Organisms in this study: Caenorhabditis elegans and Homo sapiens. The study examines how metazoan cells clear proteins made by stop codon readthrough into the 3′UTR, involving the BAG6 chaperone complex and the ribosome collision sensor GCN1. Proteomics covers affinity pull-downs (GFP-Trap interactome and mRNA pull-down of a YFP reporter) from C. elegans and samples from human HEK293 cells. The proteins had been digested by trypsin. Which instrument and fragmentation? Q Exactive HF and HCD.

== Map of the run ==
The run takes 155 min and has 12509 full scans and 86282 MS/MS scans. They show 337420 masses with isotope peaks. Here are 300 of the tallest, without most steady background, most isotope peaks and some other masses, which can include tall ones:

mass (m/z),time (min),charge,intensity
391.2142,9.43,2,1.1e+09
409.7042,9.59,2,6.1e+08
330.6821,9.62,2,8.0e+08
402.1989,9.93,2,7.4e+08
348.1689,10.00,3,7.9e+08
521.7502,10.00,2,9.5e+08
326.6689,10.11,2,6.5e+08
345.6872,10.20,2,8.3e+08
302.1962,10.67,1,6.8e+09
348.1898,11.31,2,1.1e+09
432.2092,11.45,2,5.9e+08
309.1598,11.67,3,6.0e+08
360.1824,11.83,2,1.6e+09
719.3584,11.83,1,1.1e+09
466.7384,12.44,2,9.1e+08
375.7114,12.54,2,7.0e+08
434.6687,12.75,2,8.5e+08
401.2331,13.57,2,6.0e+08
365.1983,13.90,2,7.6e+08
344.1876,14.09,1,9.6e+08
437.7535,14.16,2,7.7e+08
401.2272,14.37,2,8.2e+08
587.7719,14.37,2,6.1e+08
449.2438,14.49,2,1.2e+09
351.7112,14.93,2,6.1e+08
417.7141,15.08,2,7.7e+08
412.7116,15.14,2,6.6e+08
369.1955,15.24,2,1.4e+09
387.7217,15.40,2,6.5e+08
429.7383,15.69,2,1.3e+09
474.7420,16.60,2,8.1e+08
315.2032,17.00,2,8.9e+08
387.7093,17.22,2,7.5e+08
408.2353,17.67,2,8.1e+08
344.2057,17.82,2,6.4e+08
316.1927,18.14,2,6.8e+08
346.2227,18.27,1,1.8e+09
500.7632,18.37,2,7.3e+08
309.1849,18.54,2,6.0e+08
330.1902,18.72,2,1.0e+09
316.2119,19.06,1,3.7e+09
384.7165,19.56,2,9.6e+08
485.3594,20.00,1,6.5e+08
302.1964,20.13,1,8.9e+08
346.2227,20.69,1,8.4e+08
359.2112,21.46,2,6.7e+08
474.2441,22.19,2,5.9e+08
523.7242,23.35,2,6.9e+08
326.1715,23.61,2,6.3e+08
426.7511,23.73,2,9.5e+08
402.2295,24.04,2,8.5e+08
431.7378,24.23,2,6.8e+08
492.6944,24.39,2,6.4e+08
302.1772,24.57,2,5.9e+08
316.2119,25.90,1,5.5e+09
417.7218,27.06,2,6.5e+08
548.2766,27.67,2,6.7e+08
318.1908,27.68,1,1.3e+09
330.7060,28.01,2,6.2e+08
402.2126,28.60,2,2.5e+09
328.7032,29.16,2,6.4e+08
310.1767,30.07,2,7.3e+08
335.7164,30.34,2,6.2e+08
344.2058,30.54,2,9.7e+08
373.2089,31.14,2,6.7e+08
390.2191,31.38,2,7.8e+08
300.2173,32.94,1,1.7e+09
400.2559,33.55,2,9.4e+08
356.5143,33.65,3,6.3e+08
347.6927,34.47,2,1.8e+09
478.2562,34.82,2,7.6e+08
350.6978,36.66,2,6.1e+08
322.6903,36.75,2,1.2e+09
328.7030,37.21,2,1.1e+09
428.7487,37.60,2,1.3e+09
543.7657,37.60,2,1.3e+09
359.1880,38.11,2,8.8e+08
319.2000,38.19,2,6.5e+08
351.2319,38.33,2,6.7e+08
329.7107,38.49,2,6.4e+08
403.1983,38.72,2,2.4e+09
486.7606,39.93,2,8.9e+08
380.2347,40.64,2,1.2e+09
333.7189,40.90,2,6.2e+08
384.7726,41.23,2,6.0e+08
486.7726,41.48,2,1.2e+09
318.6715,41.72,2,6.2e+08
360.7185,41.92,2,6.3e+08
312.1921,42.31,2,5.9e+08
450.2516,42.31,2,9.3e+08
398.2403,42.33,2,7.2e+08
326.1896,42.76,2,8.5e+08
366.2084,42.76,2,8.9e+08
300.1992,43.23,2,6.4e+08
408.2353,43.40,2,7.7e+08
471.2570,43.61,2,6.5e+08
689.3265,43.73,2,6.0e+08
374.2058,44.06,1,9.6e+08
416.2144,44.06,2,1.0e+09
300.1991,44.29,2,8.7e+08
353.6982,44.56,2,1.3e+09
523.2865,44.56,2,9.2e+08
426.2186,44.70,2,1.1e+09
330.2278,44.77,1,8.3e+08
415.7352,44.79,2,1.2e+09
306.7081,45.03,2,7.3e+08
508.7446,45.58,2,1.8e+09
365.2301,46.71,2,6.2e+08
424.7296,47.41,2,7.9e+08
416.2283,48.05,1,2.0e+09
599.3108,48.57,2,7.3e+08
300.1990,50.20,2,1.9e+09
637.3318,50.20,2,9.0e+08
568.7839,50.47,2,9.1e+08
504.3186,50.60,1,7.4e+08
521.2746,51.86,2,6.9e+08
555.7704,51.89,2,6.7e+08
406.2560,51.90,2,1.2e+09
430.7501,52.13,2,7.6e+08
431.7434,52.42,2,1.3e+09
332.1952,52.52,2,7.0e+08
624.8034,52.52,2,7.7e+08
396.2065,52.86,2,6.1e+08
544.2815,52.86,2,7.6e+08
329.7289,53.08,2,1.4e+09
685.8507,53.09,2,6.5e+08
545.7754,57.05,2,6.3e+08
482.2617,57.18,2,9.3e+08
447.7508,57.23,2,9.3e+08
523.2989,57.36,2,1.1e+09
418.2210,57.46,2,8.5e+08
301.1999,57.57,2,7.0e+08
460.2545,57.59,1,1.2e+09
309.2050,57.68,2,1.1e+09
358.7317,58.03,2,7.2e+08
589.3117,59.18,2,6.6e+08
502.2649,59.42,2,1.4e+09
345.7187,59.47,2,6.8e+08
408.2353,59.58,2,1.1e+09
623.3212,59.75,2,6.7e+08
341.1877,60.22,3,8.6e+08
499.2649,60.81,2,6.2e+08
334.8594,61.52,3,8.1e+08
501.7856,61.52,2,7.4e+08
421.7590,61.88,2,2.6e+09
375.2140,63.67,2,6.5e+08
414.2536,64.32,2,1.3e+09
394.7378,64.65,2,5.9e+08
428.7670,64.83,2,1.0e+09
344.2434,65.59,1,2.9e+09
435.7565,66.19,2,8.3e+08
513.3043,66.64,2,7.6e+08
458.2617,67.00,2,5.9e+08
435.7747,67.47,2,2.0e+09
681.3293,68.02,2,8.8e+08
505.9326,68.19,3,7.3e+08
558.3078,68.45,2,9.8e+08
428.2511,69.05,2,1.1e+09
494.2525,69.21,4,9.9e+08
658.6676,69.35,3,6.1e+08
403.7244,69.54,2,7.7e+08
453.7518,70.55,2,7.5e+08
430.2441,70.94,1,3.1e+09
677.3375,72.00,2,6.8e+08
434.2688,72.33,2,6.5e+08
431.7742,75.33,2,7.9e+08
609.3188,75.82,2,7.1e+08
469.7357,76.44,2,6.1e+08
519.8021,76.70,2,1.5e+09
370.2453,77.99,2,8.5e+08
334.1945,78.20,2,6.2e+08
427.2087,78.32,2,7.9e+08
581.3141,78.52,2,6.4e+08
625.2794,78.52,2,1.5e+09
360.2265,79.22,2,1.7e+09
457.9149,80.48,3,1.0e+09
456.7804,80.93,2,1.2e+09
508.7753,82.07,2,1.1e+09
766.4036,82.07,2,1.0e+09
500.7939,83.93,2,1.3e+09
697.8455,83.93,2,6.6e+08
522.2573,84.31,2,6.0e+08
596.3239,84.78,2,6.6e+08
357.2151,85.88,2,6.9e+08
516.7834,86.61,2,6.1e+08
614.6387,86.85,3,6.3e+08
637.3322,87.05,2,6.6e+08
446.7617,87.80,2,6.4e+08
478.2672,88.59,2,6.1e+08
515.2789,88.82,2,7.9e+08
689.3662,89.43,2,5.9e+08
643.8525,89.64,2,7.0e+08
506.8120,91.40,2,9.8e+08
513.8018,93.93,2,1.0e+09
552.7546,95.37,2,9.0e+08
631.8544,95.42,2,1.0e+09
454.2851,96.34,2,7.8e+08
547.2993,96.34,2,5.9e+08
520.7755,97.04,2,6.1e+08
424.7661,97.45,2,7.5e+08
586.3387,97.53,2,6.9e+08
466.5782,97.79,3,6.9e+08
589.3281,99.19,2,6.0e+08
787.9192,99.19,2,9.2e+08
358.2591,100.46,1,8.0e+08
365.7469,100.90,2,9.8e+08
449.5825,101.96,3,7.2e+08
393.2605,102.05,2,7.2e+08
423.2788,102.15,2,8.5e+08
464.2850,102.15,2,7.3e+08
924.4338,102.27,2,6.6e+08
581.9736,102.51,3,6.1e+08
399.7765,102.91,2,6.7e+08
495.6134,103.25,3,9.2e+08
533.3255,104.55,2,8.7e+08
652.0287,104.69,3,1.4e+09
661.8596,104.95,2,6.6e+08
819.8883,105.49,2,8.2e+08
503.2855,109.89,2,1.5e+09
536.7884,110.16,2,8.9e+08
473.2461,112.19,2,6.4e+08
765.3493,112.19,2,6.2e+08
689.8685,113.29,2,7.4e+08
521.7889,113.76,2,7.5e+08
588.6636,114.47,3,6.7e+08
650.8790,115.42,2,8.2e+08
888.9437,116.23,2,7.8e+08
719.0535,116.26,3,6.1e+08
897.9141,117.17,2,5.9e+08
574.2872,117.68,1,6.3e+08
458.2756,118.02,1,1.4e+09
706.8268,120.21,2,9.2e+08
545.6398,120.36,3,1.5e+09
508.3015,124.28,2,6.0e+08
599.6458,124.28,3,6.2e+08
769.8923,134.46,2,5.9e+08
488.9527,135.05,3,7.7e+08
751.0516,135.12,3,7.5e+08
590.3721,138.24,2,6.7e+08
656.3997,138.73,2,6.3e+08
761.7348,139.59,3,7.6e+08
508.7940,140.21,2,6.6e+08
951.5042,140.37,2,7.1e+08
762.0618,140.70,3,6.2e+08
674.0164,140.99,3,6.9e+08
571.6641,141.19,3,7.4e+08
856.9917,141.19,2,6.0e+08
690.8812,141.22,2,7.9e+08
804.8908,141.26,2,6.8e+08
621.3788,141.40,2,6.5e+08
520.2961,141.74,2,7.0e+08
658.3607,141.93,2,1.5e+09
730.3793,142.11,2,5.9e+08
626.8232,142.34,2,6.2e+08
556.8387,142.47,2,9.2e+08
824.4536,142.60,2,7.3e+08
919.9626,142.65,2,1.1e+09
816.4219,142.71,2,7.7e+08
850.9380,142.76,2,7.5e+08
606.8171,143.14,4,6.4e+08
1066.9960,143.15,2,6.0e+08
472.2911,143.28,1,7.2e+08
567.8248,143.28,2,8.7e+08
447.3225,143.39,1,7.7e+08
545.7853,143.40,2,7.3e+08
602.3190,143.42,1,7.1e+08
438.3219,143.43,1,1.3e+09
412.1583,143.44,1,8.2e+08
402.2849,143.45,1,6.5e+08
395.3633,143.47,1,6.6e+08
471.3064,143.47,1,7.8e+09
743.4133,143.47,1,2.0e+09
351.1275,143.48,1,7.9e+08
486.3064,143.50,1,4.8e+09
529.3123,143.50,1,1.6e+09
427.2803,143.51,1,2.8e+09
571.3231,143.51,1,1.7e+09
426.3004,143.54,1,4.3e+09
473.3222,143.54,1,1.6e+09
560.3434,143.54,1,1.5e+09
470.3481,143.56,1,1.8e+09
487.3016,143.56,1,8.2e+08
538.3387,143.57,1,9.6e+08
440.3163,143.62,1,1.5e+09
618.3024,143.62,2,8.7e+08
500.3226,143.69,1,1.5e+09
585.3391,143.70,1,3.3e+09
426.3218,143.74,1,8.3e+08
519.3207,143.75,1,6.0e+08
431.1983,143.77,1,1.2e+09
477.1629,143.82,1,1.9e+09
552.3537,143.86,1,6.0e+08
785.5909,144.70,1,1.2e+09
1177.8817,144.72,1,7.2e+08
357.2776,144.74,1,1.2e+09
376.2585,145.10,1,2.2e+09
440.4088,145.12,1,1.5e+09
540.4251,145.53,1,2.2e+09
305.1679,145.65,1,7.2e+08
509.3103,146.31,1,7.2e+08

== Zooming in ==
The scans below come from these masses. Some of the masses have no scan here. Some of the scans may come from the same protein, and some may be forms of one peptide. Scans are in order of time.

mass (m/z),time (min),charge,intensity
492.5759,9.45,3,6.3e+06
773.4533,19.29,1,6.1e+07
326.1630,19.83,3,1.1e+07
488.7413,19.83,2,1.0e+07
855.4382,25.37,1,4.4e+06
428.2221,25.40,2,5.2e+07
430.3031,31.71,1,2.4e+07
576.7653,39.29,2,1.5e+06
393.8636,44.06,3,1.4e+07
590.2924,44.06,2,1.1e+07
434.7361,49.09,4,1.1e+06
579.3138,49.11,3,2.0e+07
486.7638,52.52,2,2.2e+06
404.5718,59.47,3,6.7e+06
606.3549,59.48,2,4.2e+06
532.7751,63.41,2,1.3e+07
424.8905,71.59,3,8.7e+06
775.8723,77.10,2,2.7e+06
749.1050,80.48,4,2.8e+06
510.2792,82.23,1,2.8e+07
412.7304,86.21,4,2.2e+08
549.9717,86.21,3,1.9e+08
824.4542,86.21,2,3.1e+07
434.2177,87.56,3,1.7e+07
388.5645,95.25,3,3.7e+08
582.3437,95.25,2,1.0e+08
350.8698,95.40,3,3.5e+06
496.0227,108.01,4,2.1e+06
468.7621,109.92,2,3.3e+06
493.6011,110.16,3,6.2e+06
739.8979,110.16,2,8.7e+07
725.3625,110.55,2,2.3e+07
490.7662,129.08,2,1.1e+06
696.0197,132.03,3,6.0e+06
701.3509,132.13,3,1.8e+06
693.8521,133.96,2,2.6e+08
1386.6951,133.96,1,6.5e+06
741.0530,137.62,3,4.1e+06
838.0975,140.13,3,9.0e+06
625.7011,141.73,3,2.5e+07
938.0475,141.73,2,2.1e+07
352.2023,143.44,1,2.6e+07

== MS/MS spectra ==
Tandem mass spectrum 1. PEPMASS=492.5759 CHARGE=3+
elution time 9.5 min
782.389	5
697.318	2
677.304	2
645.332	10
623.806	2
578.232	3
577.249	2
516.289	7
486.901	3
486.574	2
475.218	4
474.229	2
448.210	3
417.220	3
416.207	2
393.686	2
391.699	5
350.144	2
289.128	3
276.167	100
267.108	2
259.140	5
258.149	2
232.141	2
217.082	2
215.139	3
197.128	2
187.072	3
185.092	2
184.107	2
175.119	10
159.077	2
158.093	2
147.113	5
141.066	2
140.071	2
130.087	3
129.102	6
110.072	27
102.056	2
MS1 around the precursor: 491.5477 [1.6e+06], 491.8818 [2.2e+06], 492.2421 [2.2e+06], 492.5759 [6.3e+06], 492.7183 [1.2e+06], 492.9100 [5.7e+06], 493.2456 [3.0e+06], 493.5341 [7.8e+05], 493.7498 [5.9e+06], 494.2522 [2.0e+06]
Peptide call: QTHNNVHEVNQR
Chance of being right: 0.99
Fragment ions: 102.056 imm(E), 110.072 imm(H), 158.093 y1-NH3, 175.119 y1, 289.128 b5-H2O++, 350.144 b3-NH3, 391.699 y6++, 416.207 y10+++, 417.220 y3, 486.574 precursor-H2O+++, 486.901 precursor-NH3+++, 516.289 y4, 577.249 b5-H2O, 578.232 b5-NH3, 623.806 y10++, 645.332 y5, 677.304 b6-NH3, 782.389 y6

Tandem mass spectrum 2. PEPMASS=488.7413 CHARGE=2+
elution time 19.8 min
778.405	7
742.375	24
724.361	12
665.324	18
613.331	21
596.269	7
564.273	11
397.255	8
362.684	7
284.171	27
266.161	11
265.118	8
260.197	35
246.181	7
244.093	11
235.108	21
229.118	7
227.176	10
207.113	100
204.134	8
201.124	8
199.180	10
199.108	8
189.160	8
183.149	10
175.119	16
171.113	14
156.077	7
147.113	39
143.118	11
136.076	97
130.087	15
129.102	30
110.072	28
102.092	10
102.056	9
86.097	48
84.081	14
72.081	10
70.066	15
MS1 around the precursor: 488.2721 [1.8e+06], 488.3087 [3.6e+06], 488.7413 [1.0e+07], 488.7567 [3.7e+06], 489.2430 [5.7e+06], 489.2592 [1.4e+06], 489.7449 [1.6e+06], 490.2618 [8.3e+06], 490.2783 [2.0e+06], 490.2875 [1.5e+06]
Peptide call: AYESELHK
Chance of being right: 0.99
Fragment ions: 84.081 imm(K-NH3), 86.097 imm(L/I), 102.056 imm(E), 110.072 imm(H), 129.102 y1-H2O, 130.087 y1-NH3, 136.076 imm(Y), 147.113 y1, 207.113 a2, 235.108 b2, 266.161 y2-H2O, 284.171 y2, 362.684 y6-H2O++, 397.255 y3, 613.331 y5, 724.361 y6-H2O, 742.375 y6

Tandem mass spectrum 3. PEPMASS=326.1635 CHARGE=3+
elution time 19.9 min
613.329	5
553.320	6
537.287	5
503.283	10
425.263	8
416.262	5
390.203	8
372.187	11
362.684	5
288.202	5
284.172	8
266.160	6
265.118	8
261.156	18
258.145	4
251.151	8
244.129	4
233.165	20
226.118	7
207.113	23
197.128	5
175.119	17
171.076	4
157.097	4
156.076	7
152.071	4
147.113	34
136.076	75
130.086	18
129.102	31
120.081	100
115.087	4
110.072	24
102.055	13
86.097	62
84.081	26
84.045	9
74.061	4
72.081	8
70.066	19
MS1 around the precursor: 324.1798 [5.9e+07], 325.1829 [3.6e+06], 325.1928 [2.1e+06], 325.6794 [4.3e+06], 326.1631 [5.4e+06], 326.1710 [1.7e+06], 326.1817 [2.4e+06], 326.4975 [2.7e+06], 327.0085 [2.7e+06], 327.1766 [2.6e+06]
The same neutral mass as scan 2, in a different charge state and at about the same time. The peaks in common include that scan's y1, y2 and y5.
Peptide call: AYESELHK
Chance of being right: 0.90
Fragment ions: 74.061 y1++, 84.045 imm(E-H2O), 84.081 imm(K-NH3), 86.097 imm(L/I), 102.055 imm(E), 110.072 imm(H), 129.102 y1-H2O, 130.086 y1-NH3, 136.076 imm(Y), 147.113 y1, 207.113 a2, 251.151 LH internal, 266.160 y2-H2O, 284.172 y2, 362.684 y6-H2O++, 613.329 y5

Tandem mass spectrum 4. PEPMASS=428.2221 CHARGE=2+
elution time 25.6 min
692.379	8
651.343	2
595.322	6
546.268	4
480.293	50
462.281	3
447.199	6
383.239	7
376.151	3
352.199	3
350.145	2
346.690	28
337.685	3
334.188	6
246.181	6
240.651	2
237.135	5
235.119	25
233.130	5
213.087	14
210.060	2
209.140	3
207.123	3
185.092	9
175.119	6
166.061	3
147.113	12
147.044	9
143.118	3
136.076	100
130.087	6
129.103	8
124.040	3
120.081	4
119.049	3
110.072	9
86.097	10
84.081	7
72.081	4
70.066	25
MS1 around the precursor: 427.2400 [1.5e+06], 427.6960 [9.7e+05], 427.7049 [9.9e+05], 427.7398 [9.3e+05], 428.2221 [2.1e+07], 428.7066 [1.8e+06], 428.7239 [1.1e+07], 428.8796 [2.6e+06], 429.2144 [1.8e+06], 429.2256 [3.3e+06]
Peptide call: YPDPHVK
Chance of being right: 0.99
Fragment ions: 70.066 imm(P), 72.081 imm(V), 84.081 imm(K-NH3), 110.072 imm(H), 129.103 y1-H2O, 130.087 y1-NH3, 136.076 imm(Y), 147.113 y1, 185.092 PD-CO internal, 207.123 PH-CO internal, 209.140 HV-CO internal, 213.087 PD internal, 233.130 a2, 235.119 PH internal, 237.135 HV internal, 240.651 y4++, 246.181 y2, 334.188 PHV internal, 337.685 y6-H2O++, 346.690 y6++, 350.145 DPH internal, 376.151 b3, 383.239 y3, 447.199 PDPH internal, 462.281 y4-H2O, 480.293 y4, 546.268 PDPHV internal, 595.322 y5, 692.379 y6

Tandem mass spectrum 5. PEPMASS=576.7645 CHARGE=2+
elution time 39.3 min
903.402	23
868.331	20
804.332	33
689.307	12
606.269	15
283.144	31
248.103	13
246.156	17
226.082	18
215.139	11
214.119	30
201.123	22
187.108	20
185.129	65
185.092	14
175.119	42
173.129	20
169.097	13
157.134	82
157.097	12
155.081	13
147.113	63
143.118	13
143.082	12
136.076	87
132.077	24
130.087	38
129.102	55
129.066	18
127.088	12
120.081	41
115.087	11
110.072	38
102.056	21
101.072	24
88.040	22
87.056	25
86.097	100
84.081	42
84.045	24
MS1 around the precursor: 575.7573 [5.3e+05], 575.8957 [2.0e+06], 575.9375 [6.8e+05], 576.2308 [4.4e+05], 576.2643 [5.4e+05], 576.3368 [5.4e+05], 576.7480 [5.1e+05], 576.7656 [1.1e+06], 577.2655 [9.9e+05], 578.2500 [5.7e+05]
Peptide call: ALVDM[+15.9949]C[+57.0215]AEAR isolated at M+1
Chance of being right: 0.99
Fragment ions: 84.045 imm(E-H2O), 86.097 imm(L/I), 88.040 imm(D), 102.056 imm(E), 157.134 a2, 175.119 y1, 185.129 b2, 246.156 y2, 606.269 y5, 689.307 y6-CH4SO, 804.332 y7-CH4SO, 868.331 y7, 903.402 y8-CH4SO

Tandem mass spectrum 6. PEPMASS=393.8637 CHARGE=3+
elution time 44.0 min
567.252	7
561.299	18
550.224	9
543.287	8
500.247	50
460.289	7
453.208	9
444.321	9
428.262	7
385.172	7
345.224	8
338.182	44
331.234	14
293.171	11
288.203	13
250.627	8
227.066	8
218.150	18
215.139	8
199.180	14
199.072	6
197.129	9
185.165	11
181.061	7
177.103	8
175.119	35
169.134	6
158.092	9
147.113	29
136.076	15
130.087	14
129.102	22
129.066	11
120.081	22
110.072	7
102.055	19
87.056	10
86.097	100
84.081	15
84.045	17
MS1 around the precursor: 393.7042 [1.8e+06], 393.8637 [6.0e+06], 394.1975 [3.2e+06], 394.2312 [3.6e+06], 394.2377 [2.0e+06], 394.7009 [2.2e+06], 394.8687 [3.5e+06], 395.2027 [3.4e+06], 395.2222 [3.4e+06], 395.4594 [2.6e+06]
Peptide call: LRDDLNDYR
Chance of being right: 0.99
Fragment ions: 86.097 imm(L/I), 87.056 imm(N), 136.076 imm(Y), 158.092 y1-NH3, 175.119 y1, 250.627 b4++, 338.182 y2, 453.208 y3, 500.247 b4, 550.224 y4-NH3, 567.252 y4

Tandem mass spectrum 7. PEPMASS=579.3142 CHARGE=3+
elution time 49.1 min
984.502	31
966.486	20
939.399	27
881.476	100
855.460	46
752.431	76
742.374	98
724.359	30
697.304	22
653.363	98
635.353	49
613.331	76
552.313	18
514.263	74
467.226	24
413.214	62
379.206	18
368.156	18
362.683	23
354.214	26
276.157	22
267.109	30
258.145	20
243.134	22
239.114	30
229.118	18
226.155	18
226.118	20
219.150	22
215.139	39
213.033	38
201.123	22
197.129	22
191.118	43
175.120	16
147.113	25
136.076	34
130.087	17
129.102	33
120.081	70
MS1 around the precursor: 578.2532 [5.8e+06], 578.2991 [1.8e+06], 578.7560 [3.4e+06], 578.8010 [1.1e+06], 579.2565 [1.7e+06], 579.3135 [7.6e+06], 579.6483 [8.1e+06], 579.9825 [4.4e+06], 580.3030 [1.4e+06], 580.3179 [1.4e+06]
Peptide call: KPQPTTVEIEVTHEK
Chance of being right: 0.99
Fragment ions: 129.102 y1-H2O, 130.087 y1-NH3, 147.113 y1, 201.123 TV internal, 215.139 EI-CO internal, 226.118 PQ internal, 226.155 b2, 229.118 VE internal, 239.114 TH internal, 243.134 EI internal, 258.145 y2-H2O, 267.109 HE internal, 276.157 y2, 354.214 b3, 362.683 y6-H2O++, 368.156 THE internal, 413.214 y3, 467.226 EVTH internal, 514.263 y4, 552.313 b5, 613.331 y5, 635.353 b6-H2O, 653.363 b6, 724.359 y6-H2O, 742.374 y6, 752.431 b7, 855.460 y7, 881.476 b8, 966.486 y8-H2O, 984.502 y8

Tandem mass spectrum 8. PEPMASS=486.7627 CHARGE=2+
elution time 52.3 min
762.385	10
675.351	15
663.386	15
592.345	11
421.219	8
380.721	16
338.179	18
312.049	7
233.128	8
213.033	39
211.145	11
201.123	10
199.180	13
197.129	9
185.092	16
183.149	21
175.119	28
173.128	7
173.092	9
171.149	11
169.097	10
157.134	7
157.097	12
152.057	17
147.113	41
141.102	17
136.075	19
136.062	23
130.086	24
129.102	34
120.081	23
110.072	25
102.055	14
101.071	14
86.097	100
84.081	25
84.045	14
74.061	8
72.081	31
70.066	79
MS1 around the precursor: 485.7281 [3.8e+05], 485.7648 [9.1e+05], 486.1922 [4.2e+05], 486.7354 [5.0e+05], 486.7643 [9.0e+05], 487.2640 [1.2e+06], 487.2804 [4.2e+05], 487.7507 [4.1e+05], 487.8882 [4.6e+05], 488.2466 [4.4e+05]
Peptide call: LPSPTGAAMK
Chance of being right: 0.90
Fragment ions: 70.066 imm(P), 74.061 imm(T), 84.081 imm(K-NH3), 86.097 imm(L/I), 129.102 y1-H2O, 130.086 y1-NH3, 147.113 y1, 183.149 a2, 211.145 b2, 338.179 y7++, 421.219 y9-H2O++, 675.351 y7, 762.385 y8

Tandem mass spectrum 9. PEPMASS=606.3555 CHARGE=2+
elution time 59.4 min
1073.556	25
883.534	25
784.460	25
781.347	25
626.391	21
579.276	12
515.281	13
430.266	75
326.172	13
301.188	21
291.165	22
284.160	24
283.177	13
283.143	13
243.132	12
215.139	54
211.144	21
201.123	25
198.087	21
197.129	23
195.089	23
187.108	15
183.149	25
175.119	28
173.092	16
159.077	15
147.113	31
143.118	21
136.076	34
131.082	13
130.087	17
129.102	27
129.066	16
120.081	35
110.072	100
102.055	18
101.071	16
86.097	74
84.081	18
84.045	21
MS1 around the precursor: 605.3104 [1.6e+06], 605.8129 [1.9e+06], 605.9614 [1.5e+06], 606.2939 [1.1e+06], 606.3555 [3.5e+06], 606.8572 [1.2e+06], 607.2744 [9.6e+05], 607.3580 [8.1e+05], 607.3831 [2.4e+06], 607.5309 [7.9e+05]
Peptide call: GTGIVSAPVPK[+58.0055]K
Chance of being right: 0.75
Not ruled out: none of these [0.25]
Fragment ions: 84.081 imm(K-NH3), 86.097 imm(L/I), 129.102 y1-H2O, 130.087 y1-NH3, 131.082 a2, 147.113 y1, 159.077 b2, 198.087 b3-H2O, 430.266 y3, 515.281 b6, 626.391 y5, 784.460 y7, 883.534 y8

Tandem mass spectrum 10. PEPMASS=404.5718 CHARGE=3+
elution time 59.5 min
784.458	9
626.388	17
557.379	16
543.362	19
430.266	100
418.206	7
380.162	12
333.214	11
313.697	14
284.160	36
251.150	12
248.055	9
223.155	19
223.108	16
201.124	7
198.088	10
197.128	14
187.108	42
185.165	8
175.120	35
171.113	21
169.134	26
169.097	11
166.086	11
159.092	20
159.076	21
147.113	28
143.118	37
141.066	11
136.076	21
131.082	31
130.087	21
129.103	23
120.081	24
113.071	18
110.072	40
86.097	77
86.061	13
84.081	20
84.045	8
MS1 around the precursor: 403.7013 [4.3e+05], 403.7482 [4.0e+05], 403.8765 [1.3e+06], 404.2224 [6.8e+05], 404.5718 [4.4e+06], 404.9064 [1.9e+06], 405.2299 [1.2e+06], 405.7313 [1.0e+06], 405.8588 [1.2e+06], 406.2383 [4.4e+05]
Peptide call: GTGIVSAPVPK[+58.0055]K
Chance of being right: 0.75
Not ruled out: none of these [0.25]
Fragment ions: 84.081 imm(K-NH3), 86.097 imm(L/I), 129.103 y1-H2O, 130.087 y1-NH3, 131.082 a2, 141.066 b2-H2O, 147.113 y1, 159.076 b2, 198.088 b3-H2O, 313.697 y5++, 333.214 y2, 430.266 y3, 626.388 y5, 784.458 y7

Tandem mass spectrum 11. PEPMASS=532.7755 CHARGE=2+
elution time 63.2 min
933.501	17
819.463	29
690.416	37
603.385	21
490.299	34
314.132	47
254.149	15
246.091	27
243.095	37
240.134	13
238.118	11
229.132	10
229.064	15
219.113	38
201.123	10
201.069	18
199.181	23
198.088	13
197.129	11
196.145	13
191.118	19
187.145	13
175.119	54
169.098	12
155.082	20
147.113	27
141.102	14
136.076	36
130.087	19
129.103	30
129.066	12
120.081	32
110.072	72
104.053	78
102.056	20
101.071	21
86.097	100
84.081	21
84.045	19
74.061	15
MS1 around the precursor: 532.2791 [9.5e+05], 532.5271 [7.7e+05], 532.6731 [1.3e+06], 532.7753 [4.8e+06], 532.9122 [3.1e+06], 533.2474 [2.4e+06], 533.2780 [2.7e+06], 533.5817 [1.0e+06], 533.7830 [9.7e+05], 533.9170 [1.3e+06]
Peptide call: MNESITTLR
Chance of being right: 0.99
Fragment ions: 74.061 imm(T), 84.045 imm(E-H2O), 86.097 imm(L/I), 102.056 imm(E), 104.053 imm(M), 175.119 y1, 229.064 b2-NH3, 246.091 b2, 490.299 y4, 603.385 y5, 690.416 y6, 819.463 y7, 933.501 y8

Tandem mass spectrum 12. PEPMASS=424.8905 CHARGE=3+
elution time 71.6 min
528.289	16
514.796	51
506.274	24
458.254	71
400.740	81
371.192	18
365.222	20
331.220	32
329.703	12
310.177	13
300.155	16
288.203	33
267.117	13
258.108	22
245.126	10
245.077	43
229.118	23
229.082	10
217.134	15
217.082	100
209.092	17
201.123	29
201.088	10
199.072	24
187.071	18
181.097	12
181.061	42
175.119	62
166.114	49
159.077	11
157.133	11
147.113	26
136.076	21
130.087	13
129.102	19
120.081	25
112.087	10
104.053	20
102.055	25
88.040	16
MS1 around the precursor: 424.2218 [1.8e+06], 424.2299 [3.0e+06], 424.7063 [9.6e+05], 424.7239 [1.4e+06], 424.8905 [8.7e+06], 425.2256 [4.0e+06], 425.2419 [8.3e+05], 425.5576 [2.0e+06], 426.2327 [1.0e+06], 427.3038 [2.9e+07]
Peptide call: DELDAAIVDRR
Chance of being right: 0.99
Fragment ions: 88.040 a1, 102.055 imm(E), 112.087 imm(R-NH3), 159.077 DA-CO internal, 166.114 y2++, 175.119 y1, 187.071 DA internal, 201.123 LD-CO internal, 217.082 a2, 229.118 LD internal, 245.077 b2, 258.108 DAA internal, 300.155 LDA internal, 329.703 y5++, 331.220 y2, 365.222 y6++, 371.192 LDAA internal, 400.740 y7++, 458.254 y8++, 514.796 y9++, 528.289 y4-NH3

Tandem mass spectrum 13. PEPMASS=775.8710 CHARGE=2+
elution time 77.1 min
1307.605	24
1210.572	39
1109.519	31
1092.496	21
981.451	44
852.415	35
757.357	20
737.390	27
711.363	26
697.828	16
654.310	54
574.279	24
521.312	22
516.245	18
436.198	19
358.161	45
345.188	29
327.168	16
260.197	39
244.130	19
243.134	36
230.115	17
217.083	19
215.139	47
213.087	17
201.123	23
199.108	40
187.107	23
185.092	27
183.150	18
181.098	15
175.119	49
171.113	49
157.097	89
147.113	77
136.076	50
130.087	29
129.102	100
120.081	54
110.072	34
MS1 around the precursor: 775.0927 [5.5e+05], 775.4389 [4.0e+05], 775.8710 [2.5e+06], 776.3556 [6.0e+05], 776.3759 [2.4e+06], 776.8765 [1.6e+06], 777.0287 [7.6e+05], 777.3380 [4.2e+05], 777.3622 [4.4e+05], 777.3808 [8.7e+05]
Peptide call: GVSPTQEDTDNFIK
Chance of being right: 0.99
Fragment ions: 120.081 imm(F), 129.102 a2, 130.087 y1-NH3, 147.113 y1, 157.097 b2, 171.113 PT-CO internal, 181.098 PT-H2O internal, 185.092 SP internal, 187.107 VS internal, 199.108 PT internal, 217.083 DT internal, 230.115 TQ internal, 244.130 b3, 260.197 y2, 327.168 PTQ internal, 521.312 y4, 654.310 y11++, 697.828 y12++, 737.390 y6, 852.415 y7, 981.451 y8, 1092.496 y9-NH3, 1109.519 y9, 1210.572 y10, 1307.605 y11

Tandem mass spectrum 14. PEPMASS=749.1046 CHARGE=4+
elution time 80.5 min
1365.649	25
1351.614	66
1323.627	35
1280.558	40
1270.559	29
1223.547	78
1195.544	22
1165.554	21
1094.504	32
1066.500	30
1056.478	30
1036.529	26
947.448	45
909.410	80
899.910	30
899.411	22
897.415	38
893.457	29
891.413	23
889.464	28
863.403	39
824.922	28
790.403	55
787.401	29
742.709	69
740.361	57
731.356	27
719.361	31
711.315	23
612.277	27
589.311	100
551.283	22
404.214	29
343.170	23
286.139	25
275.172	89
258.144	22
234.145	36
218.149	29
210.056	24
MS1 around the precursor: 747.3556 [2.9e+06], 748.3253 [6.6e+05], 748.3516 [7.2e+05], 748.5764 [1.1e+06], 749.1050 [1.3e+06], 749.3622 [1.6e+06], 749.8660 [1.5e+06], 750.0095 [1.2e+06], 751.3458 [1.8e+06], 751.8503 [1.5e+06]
Peptide call: TTTTTSSSSHGGVSAGHAAEEFVASAEREK isolated at M+1
Chance of being right: 0.60
Not ruled out: none of these [0.40]
Fragment ions: 258.144 y2-H2O, 286.139 b3-H2O, 719.361 y6, 790.403 y7, 889.464 y8, 1036.529 y9, 1365.649 y12

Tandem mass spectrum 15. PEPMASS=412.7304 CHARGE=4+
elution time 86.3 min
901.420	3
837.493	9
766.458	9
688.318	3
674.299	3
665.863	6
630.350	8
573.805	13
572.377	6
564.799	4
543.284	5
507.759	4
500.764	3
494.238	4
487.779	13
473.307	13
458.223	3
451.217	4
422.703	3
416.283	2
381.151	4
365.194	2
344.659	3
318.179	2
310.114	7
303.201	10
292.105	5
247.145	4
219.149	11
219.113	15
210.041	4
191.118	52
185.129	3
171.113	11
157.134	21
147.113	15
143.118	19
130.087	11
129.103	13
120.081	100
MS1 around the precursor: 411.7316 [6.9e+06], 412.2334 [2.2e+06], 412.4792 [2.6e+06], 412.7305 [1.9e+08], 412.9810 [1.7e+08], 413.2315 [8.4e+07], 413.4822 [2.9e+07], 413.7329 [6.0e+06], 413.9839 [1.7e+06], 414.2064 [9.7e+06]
Peptide call: AFVAIGDHAGHVGLGVK
Chance of being right: 0.99
Fragment ions: 120.081 imm(F), 129.103 y1-H2O, 130.087 y1-NH3, 143.118 VA-CO internal, 147.113 y1, 157.134 AI-CO internal, 171.113 VA internal, 185.129 AI internal, 191.118 a2, 219.113 b2, 219.149 FV-CO internal, 247.145 FV internal, 303.201 y3, 310.114 GDH internal, 318.179 b3, 365.194 AGHV internal, 381.151 GDHA internal, 416.283 y4, 473.307 y5, 487.779 y10++, 564.799 y12-H2O++, 572.377 y6, 573.805 y12++, 630.350 y13++, 665.863 y14++, 766.458 y8, 837.493 y9

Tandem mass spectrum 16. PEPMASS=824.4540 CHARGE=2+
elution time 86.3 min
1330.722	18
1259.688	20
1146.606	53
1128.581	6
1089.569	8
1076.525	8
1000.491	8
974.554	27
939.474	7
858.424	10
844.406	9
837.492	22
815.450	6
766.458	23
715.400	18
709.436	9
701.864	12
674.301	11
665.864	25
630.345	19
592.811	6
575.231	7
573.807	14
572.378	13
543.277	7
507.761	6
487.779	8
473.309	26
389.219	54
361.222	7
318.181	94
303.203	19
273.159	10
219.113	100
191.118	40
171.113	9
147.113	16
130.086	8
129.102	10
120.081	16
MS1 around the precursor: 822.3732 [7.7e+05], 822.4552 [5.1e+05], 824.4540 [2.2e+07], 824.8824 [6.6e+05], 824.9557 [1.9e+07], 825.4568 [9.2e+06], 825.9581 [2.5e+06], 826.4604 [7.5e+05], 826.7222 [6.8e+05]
Same neutral mass as scan 15, at another charge and at about the same time. Shared peaks include scan 15's y5, y6, y8, y9, y10++, y12++, y13++ and y14++.
Peptide call: AFVAIGDHAGHVGLGVK
Chance of being right: 0.99
Fragment ions: 120.081 imm(F), 129.102 y1-H2O, 130.086 y1-NH3, 147.113 y1, 171.113 VA internal, 191.118 a2, 219.113 b2, 303.203 y3, 318.181 b3, 361.222 a4, 389.219 b4, 473.309 y5, 487.779 y10++, 572.378 y6, 573.807 y12++, 630.345 y13++, 665.864 y14++, 701.864 b15++, 709.436 y7, 715.400 y15++, 766.458 y8, 815.450 precursor-H2O++, 837.492 y9, 939.474 b10, 974.554 y10, 1076.525 b11, 1128.581 y12-H2O, 1146.606 y12, 1259.688 y13, 1330.722 y14

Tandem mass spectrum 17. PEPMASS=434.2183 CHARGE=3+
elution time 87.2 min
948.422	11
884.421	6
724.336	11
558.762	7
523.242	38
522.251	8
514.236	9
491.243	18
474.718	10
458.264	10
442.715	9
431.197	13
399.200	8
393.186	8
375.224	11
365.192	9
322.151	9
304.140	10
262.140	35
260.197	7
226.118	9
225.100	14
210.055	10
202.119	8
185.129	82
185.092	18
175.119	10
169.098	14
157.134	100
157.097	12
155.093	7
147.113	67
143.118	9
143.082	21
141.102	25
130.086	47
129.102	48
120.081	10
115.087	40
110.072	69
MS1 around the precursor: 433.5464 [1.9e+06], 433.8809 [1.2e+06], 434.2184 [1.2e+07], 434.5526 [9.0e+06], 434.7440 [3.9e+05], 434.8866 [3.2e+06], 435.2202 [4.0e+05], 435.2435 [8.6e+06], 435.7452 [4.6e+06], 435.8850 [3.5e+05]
Peptide call: LAAPSHW[+15.9949]M[+15.9949]LDK
Chance of being right: 0.75
Not ruled out: none of these [0.25]
Fragment ions: 110.072 imm(H), 115.087 AA-CO internal, 129.102 y1-H2O, 130.086 y1-NH3, 141.102 AP-CO internal, 143.082 AA internal, 147.113 y1, 157.097 PS-CO internal, 157.134 a2, 169.098 AP internal, 185.092 PS internal, 185.129 b2, 225.100 SH internal, 262.140 y2, 304.140 PSH-H2O internal, 322.151 PSH internal, 375.224 y3, 393.186 APSH internal, 399.200 y6-CH4SO++, 431.197 y6++, 442.715 y7-CH4SO++, 458.264 y4-CH4SO, 474.718 y7++, 491.243 y8-CH4SO++, 514.236 y8-H2O++, 523.242 y8++, 558.762 y9++, 724.336 y5, 884.421 y7-CH4SO, 948.422 y7

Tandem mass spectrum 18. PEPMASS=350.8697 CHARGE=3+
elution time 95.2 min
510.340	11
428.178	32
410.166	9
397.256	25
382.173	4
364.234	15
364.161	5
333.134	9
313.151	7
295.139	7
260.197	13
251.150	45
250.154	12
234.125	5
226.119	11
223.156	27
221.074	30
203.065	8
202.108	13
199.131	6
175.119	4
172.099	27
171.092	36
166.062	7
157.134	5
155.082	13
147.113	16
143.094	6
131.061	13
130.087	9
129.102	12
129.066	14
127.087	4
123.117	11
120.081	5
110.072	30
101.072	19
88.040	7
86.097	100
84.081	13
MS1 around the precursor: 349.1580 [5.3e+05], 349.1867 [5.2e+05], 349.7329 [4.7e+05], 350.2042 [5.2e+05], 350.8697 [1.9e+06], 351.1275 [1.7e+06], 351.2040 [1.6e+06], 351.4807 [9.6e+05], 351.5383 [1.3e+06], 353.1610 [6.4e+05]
Peptide call: PGASDIIHIK
Chance of being right: 0.99
Fragment ions: 84.081 imm(K-NH3), 86.097 imm(L/I), 88.040 imm(D), 101.072 GA-CO internal, 110.072 imm(H), 127.087 a2, 129.066 GA internal, 129.102 y1-H2O, 130.087 y1-NH3, 147.113 y1, 155.082 b2, 199.131 y3++, 203.065 SD internal, 223.156 IH-CO internal, 226.119 b3, 251.150 IH internal, 260.197 y2, 295.139 b4-H2O, 313.151 b4, 364.234 IIH internal, 397.256 y3, 410.166 b5-H2O, 428.178 b5, 510.340 y4

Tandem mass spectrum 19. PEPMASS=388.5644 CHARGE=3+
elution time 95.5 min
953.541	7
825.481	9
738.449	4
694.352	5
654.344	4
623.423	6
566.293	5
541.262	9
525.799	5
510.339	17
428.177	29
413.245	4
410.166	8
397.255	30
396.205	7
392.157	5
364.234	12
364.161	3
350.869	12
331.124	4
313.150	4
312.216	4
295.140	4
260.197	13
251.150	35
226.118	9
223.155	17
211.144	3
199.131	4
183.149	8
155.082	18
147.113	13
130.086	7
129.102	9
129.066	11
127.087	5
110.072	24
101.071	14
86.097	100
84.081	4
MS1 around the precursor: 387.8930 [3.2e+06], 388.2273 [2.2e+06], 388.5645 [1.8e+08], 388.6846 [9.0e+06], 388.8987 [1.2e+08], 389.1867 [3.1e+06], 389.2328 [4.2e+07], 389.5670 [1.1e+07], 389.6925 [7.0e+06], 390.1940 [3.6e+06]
Against scan 18, this peptide measures about 113.08 Da heavier. The peaks in common include scan 18's y1, y2, y3, y3++ and y4. Moved by the same mass: that scan's b5 to 541.262 (b6 here).
Peptide call: LPGASDIIHIK
Chance of being right: 0.99
Fragment ions: 84.081 imm(K-NH3), 86.097 imm(L/I), 101.071 GA-CO internal, 110.072 imm(H), 127.087 PG-CO internal, 129.066 GA internal, 129.102 y1-H2O, 130.086 y1-NH3, 147.113 y1, 155.082 PG internal, 183.149 a2, 199.131 y3++, 211.144 b2, 223.155 IH-CO internal, 226.118 PGA internal, 251.150 IH internal, 260.197 y2, 312.216 y5++, 313.150 PGAS internal, 331.124 GASD internal, 350.869 y10+++, 364.234 IIH internal, 397.255 y3, 413.245 y7++, 428.177 PGASD internal, 510.339 y4, 525.799 y10++, 541.262 b6, 623.423 y5, 654.344 b7, 738.449 y6, 825.481 y7, 953.541 y9

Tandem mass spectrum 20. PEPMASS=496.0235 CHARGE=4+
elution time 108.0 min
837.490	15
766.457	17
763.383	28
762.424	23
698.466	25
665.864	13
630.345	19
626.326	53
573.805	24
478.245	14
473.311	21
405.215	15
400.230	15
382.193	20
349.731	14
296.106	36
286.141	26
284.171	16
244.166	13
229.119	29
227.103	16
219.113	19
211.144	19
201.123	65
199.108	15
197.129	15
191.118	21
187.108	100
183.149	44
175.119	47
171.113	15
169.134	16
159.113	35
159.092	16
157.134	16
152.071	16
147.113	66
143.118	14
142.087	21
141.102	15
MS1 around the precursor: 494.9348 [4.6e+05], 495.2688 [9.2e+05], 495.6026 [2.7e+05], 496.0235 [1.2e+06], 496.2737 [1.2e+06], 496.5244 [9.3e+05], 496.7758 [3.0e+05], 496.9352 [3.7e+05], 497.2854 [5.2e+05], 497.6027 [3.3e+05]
Peptide call: FK[+58.0055]AFVAIGDHAGHVGLGVK
Chance of being right: 0.40
Not ruled out: none of these [0.60]
Fragment ions: 147.113 y1, 286.141 IGD internal, 382.193 b10+++, 405.215 b3, 473.311 y5, 573.805 y12++, 630.345 y13++, 665.864 y14++, 766.457 y8, 837.490 y9

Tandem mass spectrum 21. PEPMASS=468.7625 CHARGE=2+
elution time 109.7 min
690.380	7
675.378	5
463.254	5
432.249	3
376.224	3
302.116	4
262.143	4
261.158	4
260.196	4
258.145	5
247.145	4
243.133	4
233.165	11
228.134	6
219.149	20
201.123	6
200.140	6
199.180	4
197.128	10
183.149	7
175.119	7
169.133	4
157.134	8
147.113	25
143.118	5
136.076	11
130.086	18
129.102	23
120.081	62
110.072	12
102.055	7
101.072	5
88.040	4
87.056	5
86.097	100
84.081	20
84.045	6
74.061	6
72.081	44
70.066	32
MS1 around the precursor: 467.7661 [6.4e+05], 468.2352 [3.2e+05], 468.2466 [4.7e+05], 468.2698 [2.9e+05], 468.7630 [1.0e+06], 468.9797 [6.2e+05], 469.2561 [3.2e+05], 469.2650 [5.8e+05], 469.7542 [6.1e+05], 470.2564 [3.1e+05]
Peptide call: VFNISTQK
Chance of being right: 0.95
Fragment ions: 72.081 imm(V), 74.061 imm(T), 84.045 imm(Q-NH3), 84.081 imm(K-NH3), 86.097 imm(L/I), 87.056 imm(N), 101.072 imm(Q), 120.081 imm(F), 129.102 y1-H2O, 130.086 y1-NH3, 147.113 y1, 200.140 NI-CO internal, 201.123 IS internal, 219.149 a2, 228.134 NI internal, 247.145 b2, 258.145 y2-NH3, 376.224 y3, 463.254 y4, 690.380 y6

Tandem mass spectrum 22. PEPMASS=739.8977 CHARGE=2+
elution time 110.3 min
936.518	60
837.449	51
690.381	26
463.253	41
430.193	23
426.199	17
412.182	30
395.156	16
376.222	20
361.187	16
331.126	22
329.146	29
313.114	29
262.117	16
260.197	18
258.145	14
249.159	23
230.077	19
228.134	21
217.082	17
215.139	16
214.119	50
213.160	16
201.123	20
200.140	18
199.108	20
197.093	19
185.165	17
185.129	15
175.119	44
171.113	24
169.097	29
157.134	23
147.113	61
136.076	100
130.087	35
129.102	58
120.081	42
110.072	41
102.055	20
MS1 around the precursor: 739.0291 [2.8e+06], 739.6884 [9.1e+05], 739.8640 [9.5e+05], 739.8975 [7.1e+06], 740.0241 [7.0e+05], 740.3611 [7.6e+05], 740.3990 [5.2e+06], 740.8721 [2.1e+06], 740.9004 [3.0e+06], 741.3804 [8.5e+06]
Compared with scan 21, this peptide measures about 542.27 Da heavier. Recurring here: that scan's y1, y3, y4 and y6.
Peptide call: VNDTIVFNISTQK
Chance of being right: 0.99
Fragment ions: 120.081 imm(F), 129.102 y1-H2O, 130.087 y1-NH3, 147.113 y1, 185.165 IV-CO internal, 197.093 b2-NH3, 200.140 NI-CO internal, 201.123 IS internal, 213.160 IV internal, 214.119 b2, 215.139 TI internal, 217.082 DT internal, 228.134 NI internal, 230.077 ND internal, 258.145 y2-NH3, 262.117 FN internal, 313.114 NDT-H2O internal, 329.146 b3, 331.126 NDT internal, 361.187 VFN internal, 376.222 y3, 412.182 b4-H2O, 430.193 b4, 463.253 y4, 690.381 y6, 837.449 y7, 936.518 y8

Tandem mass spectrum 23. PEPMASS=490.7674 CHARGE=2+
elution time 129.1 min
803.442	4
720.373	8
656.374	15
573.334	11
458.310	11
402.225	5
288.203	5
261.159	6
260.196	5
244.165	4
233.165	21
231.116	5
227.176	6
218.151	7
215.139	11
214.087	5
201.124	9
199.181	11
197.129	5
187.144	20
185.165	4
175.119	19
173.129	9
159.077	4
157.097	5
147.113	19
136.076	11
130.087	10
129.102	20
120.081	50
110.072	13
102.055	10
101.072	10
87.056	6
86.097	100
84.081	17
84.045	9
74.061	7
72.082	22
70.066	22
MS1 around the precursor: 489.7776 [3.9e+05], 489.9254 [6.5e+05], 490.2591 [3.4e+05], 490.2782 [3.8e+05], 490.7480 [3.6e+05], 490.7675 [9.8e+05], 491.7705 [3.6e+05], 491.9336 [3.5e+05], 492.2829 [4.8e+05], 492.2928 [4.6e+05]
Peptide call: LFM[+15.9949]DGLIR
Chance of being right: 0.99
Fragment ions: 86.097 imm(L/I), 120.081 imm(F), 175.119 y1, 199.181 LI-CO internal, 227.176 LI internal, 233.165 a2, 261.159 b2, 288.203 y2, 458.310 y4, 573.334 y5, 656.374 y6-CH4SO, 720.373 y6, 803.442 y7-CH4SO

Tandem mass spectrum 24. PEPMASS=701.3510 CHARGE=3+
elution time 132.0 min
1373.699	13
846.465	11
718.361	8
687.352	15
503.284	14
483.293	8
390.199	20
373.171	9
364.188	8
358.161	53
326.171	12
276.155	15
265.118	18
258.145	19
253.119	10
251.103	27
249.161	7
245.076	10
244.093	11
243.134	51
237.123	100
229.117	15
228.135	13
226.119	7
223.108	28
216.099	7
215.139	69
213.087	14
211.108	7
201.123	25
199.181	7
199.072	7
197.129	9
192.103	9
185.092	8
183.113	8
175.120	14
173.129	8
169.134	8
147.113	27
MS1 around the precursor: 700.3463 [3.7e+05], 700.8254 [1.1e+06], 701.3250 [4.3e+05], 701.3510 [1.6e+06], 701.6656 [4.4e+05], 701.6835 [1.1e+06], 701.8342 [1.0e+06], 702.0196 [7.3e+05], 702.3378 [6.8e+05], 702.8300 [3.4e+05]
Peptide call: TYSYLTPDLW[+15.9949]KEEALEK
Chance of being right: 0.30
Not ruled out: TYSYLTP[+15.9949]DLWKEEALEK [0.10]; none of these [0.60]
Same sequence; the site is what is uncertain.
Fragment ions, assuming the first: 147.113 y1, 237.123 a2, 258.145 y2-H2O, 265.118 b2, 276.155 y2, 326.171 PDL internal, 364.188 SYL internal, 687.352 y11++, 718.361 y6, 846.465 y7, 1373.699 y11

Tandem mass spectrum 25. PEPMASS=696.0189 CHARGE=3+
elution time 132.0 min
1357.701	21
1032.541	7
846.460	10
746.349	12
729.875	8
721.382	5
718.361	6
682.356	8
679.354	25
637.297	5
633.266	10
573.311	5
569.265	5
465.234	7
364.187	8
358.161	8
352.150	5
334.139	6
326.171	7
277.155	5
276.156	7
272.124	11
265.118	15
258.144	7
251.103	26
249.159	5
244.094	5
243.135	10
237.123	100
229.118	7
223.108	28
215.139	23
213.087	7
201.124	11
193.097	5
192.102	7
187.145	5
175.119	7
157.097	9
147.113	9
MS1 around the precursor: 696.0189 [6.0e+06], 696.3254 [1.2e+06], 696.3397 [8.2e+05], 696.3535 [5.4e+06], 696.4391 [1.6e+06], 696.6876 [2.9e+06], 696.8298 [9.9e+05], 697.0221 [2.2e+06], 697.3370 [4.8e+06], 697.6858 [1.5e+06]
Peptide call: TYSYLTPDLWKEEALEK
Chance of being right: 0.99
Fragment ions: 147.113 y1, 187.145 LT-CO internal, 201.124 DL-CO internal, 213.087 PD internal, 215.139 LT internal, 223.108 YS-CO internal, 229.118 DL internal, 237.123 a2, 243.135 LE internal, 249.159 YL-CO internal, 251.103 YS internal, 258.144 y2-H2O, 265.118 b2, 276.156 y2, 277.155 YL internal, 326.171 PDL internal, 334.139 b3-H2O, 352.150 b3, 364.187 SYL internal, 465.234 SYLT internal, 573.311 y9++, 679.354 y11++, 718.361 y6, 729.875 y12++, 846.460 y7, 1032.541 y8, 1357.701 y11

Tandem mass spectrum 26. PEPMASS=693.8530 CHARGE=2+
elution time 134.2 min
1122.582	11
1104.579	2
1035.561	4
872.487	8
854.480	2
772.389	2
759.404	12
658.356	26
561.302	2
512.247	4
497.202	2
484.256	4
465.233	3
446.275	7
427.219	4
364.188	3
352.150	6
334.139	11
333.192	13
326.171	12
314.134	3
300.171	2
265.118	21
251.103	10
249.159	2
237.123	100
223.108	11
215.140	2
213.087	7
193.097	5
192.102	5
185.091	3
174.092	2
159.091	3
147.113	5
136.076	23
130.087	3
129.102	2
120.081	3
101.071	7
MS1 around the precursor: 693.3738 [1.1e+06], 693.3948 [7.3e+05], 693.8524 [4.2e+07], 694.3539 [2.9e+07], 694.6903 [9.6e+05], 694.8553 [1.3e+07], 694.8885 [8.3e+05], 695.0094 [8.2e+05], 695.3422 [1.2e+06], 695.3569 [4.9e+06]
Against scan 25, the neutral mass is about 699.34 Da lighter. The peaks in common include scan 25's b2, b3 and y1. Moved by the same mass: scan 25's y8 to 333.192 (y2 here), y11 to 658.356 (y5 here).
Peptide call: TYSYLTPDLWK
Chance of being right: 0.99
Fragment ions: 129.102 y1-H2O, 130.087 y1-NH3, 136.076 imm(Y), 147.113 y1, 159.091 imm(W), 185.091 PD-CO internal, 213.087 PD internal, 215.140 LT internal, 223.108 YS-CO internal, 237.123 a2, 251.103 YS internal, 265.118 b2, 300.171 LW internal, 314.134 TPD internal, 326.171 PDL internal, 333.192 y2, 334.139 b3-H2O, 352.150 b3, 364.188 SYL internal, 427.219 LTPD internal, 446.275 y3, 465.233 SYLT internal, 497.202 b4-H2O, 512.247 PDLW internal, 561.302 y4, 658.356 y5, 759.404 y6, 854.480 y7-H2O, 872.487 y7, 1104.579 y9-H2O, 1122.582 y9

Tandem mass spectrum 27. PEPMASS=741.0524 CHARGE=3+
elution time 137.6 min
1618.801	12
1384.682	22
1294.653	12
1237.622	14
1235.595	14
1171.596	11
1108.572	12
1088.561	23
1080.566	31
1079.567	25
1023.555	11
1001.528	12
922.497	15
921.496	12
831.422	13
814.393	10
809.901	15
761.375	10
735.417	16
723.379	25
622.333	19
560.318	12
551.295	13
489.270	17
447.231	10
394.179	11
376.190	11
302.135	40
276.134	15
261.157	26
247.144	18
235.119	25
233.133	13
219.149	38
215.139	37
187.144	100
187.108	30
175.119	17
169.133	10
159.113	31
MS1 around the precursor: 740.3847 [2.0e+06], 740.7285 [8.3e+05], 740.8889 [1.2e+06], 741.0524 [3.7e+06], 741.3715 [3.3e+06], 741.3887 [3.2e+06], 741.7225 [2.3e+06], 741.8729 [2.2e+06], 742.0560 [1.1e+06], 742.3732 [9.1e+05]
Peptide call: TIIFQPHFETANVYLNSAR
Chance of being right: 0.99
Fragment ions: 175.119 y1, 187.144 a2, 215.139 b2, 302.135 ETA internal, 447.231 y4, 560.318 y5, 723.379 y6, 761.375 y13++, 809.901 y14++, 831.422 b14++, 1108.572 y10, 1237.622 y11, 1384.682 y12, 1618.801 y14

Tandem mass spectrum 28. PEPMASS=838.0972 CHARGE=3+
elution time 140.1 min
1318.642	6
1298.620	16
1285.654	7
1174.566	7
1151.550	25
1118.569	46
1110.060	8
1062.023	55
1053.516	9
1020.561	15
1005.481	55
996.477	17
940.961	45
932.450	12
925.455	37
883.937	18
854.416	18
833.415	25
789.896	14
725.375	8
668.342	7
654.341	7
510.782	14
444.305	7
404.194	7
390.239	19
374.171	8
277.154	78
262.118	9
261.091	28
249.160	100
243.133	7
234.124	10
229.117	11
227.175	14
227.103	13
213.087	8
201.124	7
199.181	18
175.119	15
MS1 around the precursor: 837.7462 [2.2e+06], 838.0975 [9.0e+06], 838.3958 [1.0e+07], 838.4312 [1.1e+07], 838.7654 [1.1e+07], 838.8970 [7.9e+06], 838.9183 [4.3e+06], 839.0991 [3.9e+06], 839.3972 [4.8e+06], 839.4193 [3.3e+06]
Peptide call: YIILENTSGSVAEDVSNFEIRR
Chance of being right: 0.99
Fragment ions: 175.119 y1, 199.181 II-CO internal, 227.175 II internal, 234.124 NF-CO internal, 243.133 LE internal, 249.160 a2, 262.118 NF internal, 277.154 b2, 390.239 b3, 444.305 y3, 510.782 y8++, 668.342 y11++, 789.896 y14++, 833.415 y15++, 883.937 y16++, 932.450 y17-NH3++, 940.961 y17++, 996.477 y18-H2O++, 1005.481 y18++, 1020.561 y8, 1053.516 y19-NH3++, 1062.023 y19++, 1110.060 y20-NH3++, 1118.569 y20++, 1318.642 y11-NH3

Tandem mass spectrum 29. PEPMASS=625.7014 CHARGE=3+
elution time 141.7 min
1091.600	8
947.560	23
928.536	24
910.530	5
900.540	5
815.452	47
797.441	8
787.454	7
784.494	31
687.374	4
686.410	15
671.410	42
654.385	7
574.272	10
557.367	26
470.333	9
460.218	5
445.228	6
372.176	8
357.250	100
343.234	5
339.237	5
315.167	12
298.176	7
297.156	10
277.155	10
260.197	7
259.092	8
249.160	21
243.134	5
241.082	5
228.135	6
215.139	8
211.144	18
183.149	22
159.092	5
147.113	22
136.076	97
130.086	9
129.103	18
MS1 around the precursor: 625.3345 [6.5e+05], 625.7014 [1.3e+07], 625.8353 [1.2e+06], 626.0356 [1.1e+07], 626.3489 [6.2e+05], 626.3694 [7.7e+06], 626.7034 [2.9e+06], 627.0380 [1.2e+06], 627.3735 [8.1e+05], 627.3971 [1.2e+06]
Peptide call: KITTLEEIYLNSLPIK
Chance of being right: 0.99
Fragment ions: 129.103 y1-H2O, 130.086 y1-NH3, 136.076 imm(Y), 147.113 y1, 183.149 LP-CO internal, 211.144 LP internal, 215.139 IT internal, 228.135 LN internal, 241.082 EE-H2O internal, 243.134 LE internal, 249.160 IY-CO internal, 259.092 EE internal, 260.197 y2, 277.155 IY internal, 297.156 LNS-H2O internal, 298.176 SLP internal, 315.167 LNS internal, 339.237 y3-H2O, 343.234 b3, 357.250 y3, 372.176 LEE internal, 445.228 TTLE internal, 470.333 y4, 557.367 b5, 654.385 y6-NH3, 671.410 y6, 686.410 b6, 784.494 y7, 787.454 a7, 797.441 b7-H2O, 815.452 b7, 900.540 a8, 910.530 b8-H2O, 928.536 b8, 947.560 y8, 1091.600 b9

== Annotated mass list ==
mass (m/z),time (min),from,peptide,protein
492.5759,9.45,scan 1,QTHNNVHEVNQR,cif-1
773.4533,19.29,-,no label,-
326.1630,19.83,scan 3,AYESELHK,ifb-2
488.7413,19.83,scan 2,AYESELHK,ifb-2
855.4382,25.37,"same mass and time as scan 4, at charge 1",YPDPHVK,rps-4
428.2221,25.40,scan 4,YPDPHVK,rps-4
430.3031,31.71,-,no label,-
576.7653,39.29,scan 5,ALVDM[+15.9949]C[+57.0215]AEAR isolated at M+1,cif-1
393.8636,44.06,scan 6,LRDDLNDYR,ifb-2
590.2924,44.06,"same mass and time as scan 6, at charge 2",LRDDLNDYR,ifb-2
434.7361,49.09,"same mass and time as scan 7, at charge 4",KPQPTTVEIEVTHEK,mboa-3
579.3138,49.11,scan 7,KPQPTTVEIEVTHEK,mboa-3
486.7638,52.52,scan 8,LPSPTGAAMK,mboa-3
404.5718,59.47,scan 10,GTGIVSAPVPK[+58.0055]K (uncertain),"rps-2 (or a close relative), if the peptide is right"
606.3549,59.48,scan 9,GTGIVSAPVPK[+58.0055]K (uncertain),"rps-2 (or a close relative), if the peptide is right"
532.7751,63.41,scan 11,MNESITTLR,ifb-2
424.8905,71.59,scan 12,DELDAAIVDRR,ifb-2
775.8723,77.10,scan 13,GVSPTQEDTDNFIK,cel-1
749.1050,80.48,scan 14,TTTTTSSSSHGGVSAGHAAEEFVASAEREK isolated at M+1 (uncertain),"ifb-2, if the peptide is right"
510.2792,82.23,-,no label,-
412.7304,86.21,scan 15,AFVAIGDHAGHVGLGVK,rps-2
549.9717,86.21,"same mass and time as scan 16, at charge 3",AFVAIGDHAGHVGLGVK,rps-2
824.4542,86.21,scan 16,AFVAIGDHAGHVGLGVK,rps-2
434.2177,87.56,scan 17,LAAPSHW[+15.9949]M[+15.9949]LDK (uncertain),"rps-4, if the peptide is right"
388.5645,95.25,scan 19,LPGASDIIHIK,rps-4
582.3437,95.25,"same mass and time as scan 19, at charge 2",LPGASDIIHIK,rps-4
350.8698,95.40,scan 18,PGASDIIHIK,rps-4
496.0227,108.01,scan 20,FK[+58.0055]AFVAIGDHAGHVGLGVK (only a guess),"rps-2, if the peptide is right"
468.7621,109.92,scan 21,VFNISTQK,rps-4
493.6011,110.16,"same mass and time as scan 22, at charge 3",VNDTIVFNISTQK,rps-4
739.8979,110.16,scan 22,VNDTIVFNISTQK,rps-4
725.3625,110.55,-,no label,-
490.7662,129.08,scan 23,LFM[+15.9949]DGLIR,cel-1
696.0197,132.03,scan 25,TYSYLTPDLWKEEALEK,rps-2
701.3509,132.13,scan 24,TYSYLTPDLW[+15.9949]KEEALEK (only a guess),"rps-2, if the peptide is right"
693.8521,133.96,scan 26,TYSYLTPDLWK,rps-2 (or a close relative)
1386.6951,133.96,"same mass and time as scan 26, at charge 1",TYSYLTPDLWK,rps-2 (or a close relative)
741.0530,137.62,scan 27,TIIFQPHFETANVYLNSAR,C30H6.9
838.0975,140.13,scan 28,YIILENTSGSVAEDVSNFEIRR,ifb-2
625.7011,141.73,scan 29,KITTLEEIYLNSLPIK,rps-2
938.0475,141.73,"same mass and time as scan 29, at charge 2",KITTLEEIYLNSLPIK,rps-2
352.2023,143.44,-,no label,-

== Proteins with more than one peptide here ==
- Scans 1 and 5: 2 peptides of COP9/Signalosome and eIF3 complex-shared subunit 1 (cif-1, Q94261). These scans cover residues 134-143 and 375-386 of its 390 residues.
- Scans 2, 3, 6, 11, 12 and 28: 5 peptides of Intermediate filament protein ifb-2 (ifb-2, Q19286). These scans cover residues 117-125, 186-196, 296-304, 334-341 and 443-464 of its 543 residues. Scan 14 may belong here too.
- Scans 4, 18, 19, 21 and 22: 5 peptides of Small ribosomal subunit protein eS4 (rps-4, Q9N3X2). These scans cover residues 148-167 and 200-210 of its 259 residues. Scan 17 may belong here too.
- Scans 7 and 8: 2 peptides of Lysophospholipid acyltransferase (mboa-3, G5EC53). These scans cover residues 215-224 and 461-475 of its 480 residues.
- Scans 13 and 23: 2 peptides of mRNA-capping enzyme (cel-1, Q17607). These scans cover residues 105-118 and 249-256 of its 623 residues.
- Scans 15, 16, 25, 26 and 29: 4 peptides of Small ribosomal subunit protein uS5 (rps-2, P51403). These scans cover residues 71-86, 122-138 and 243-259 of its 272 residues. 1 of the peptides could also come from a close relative. Scans 9, 10, 20 and 24 may belong here too.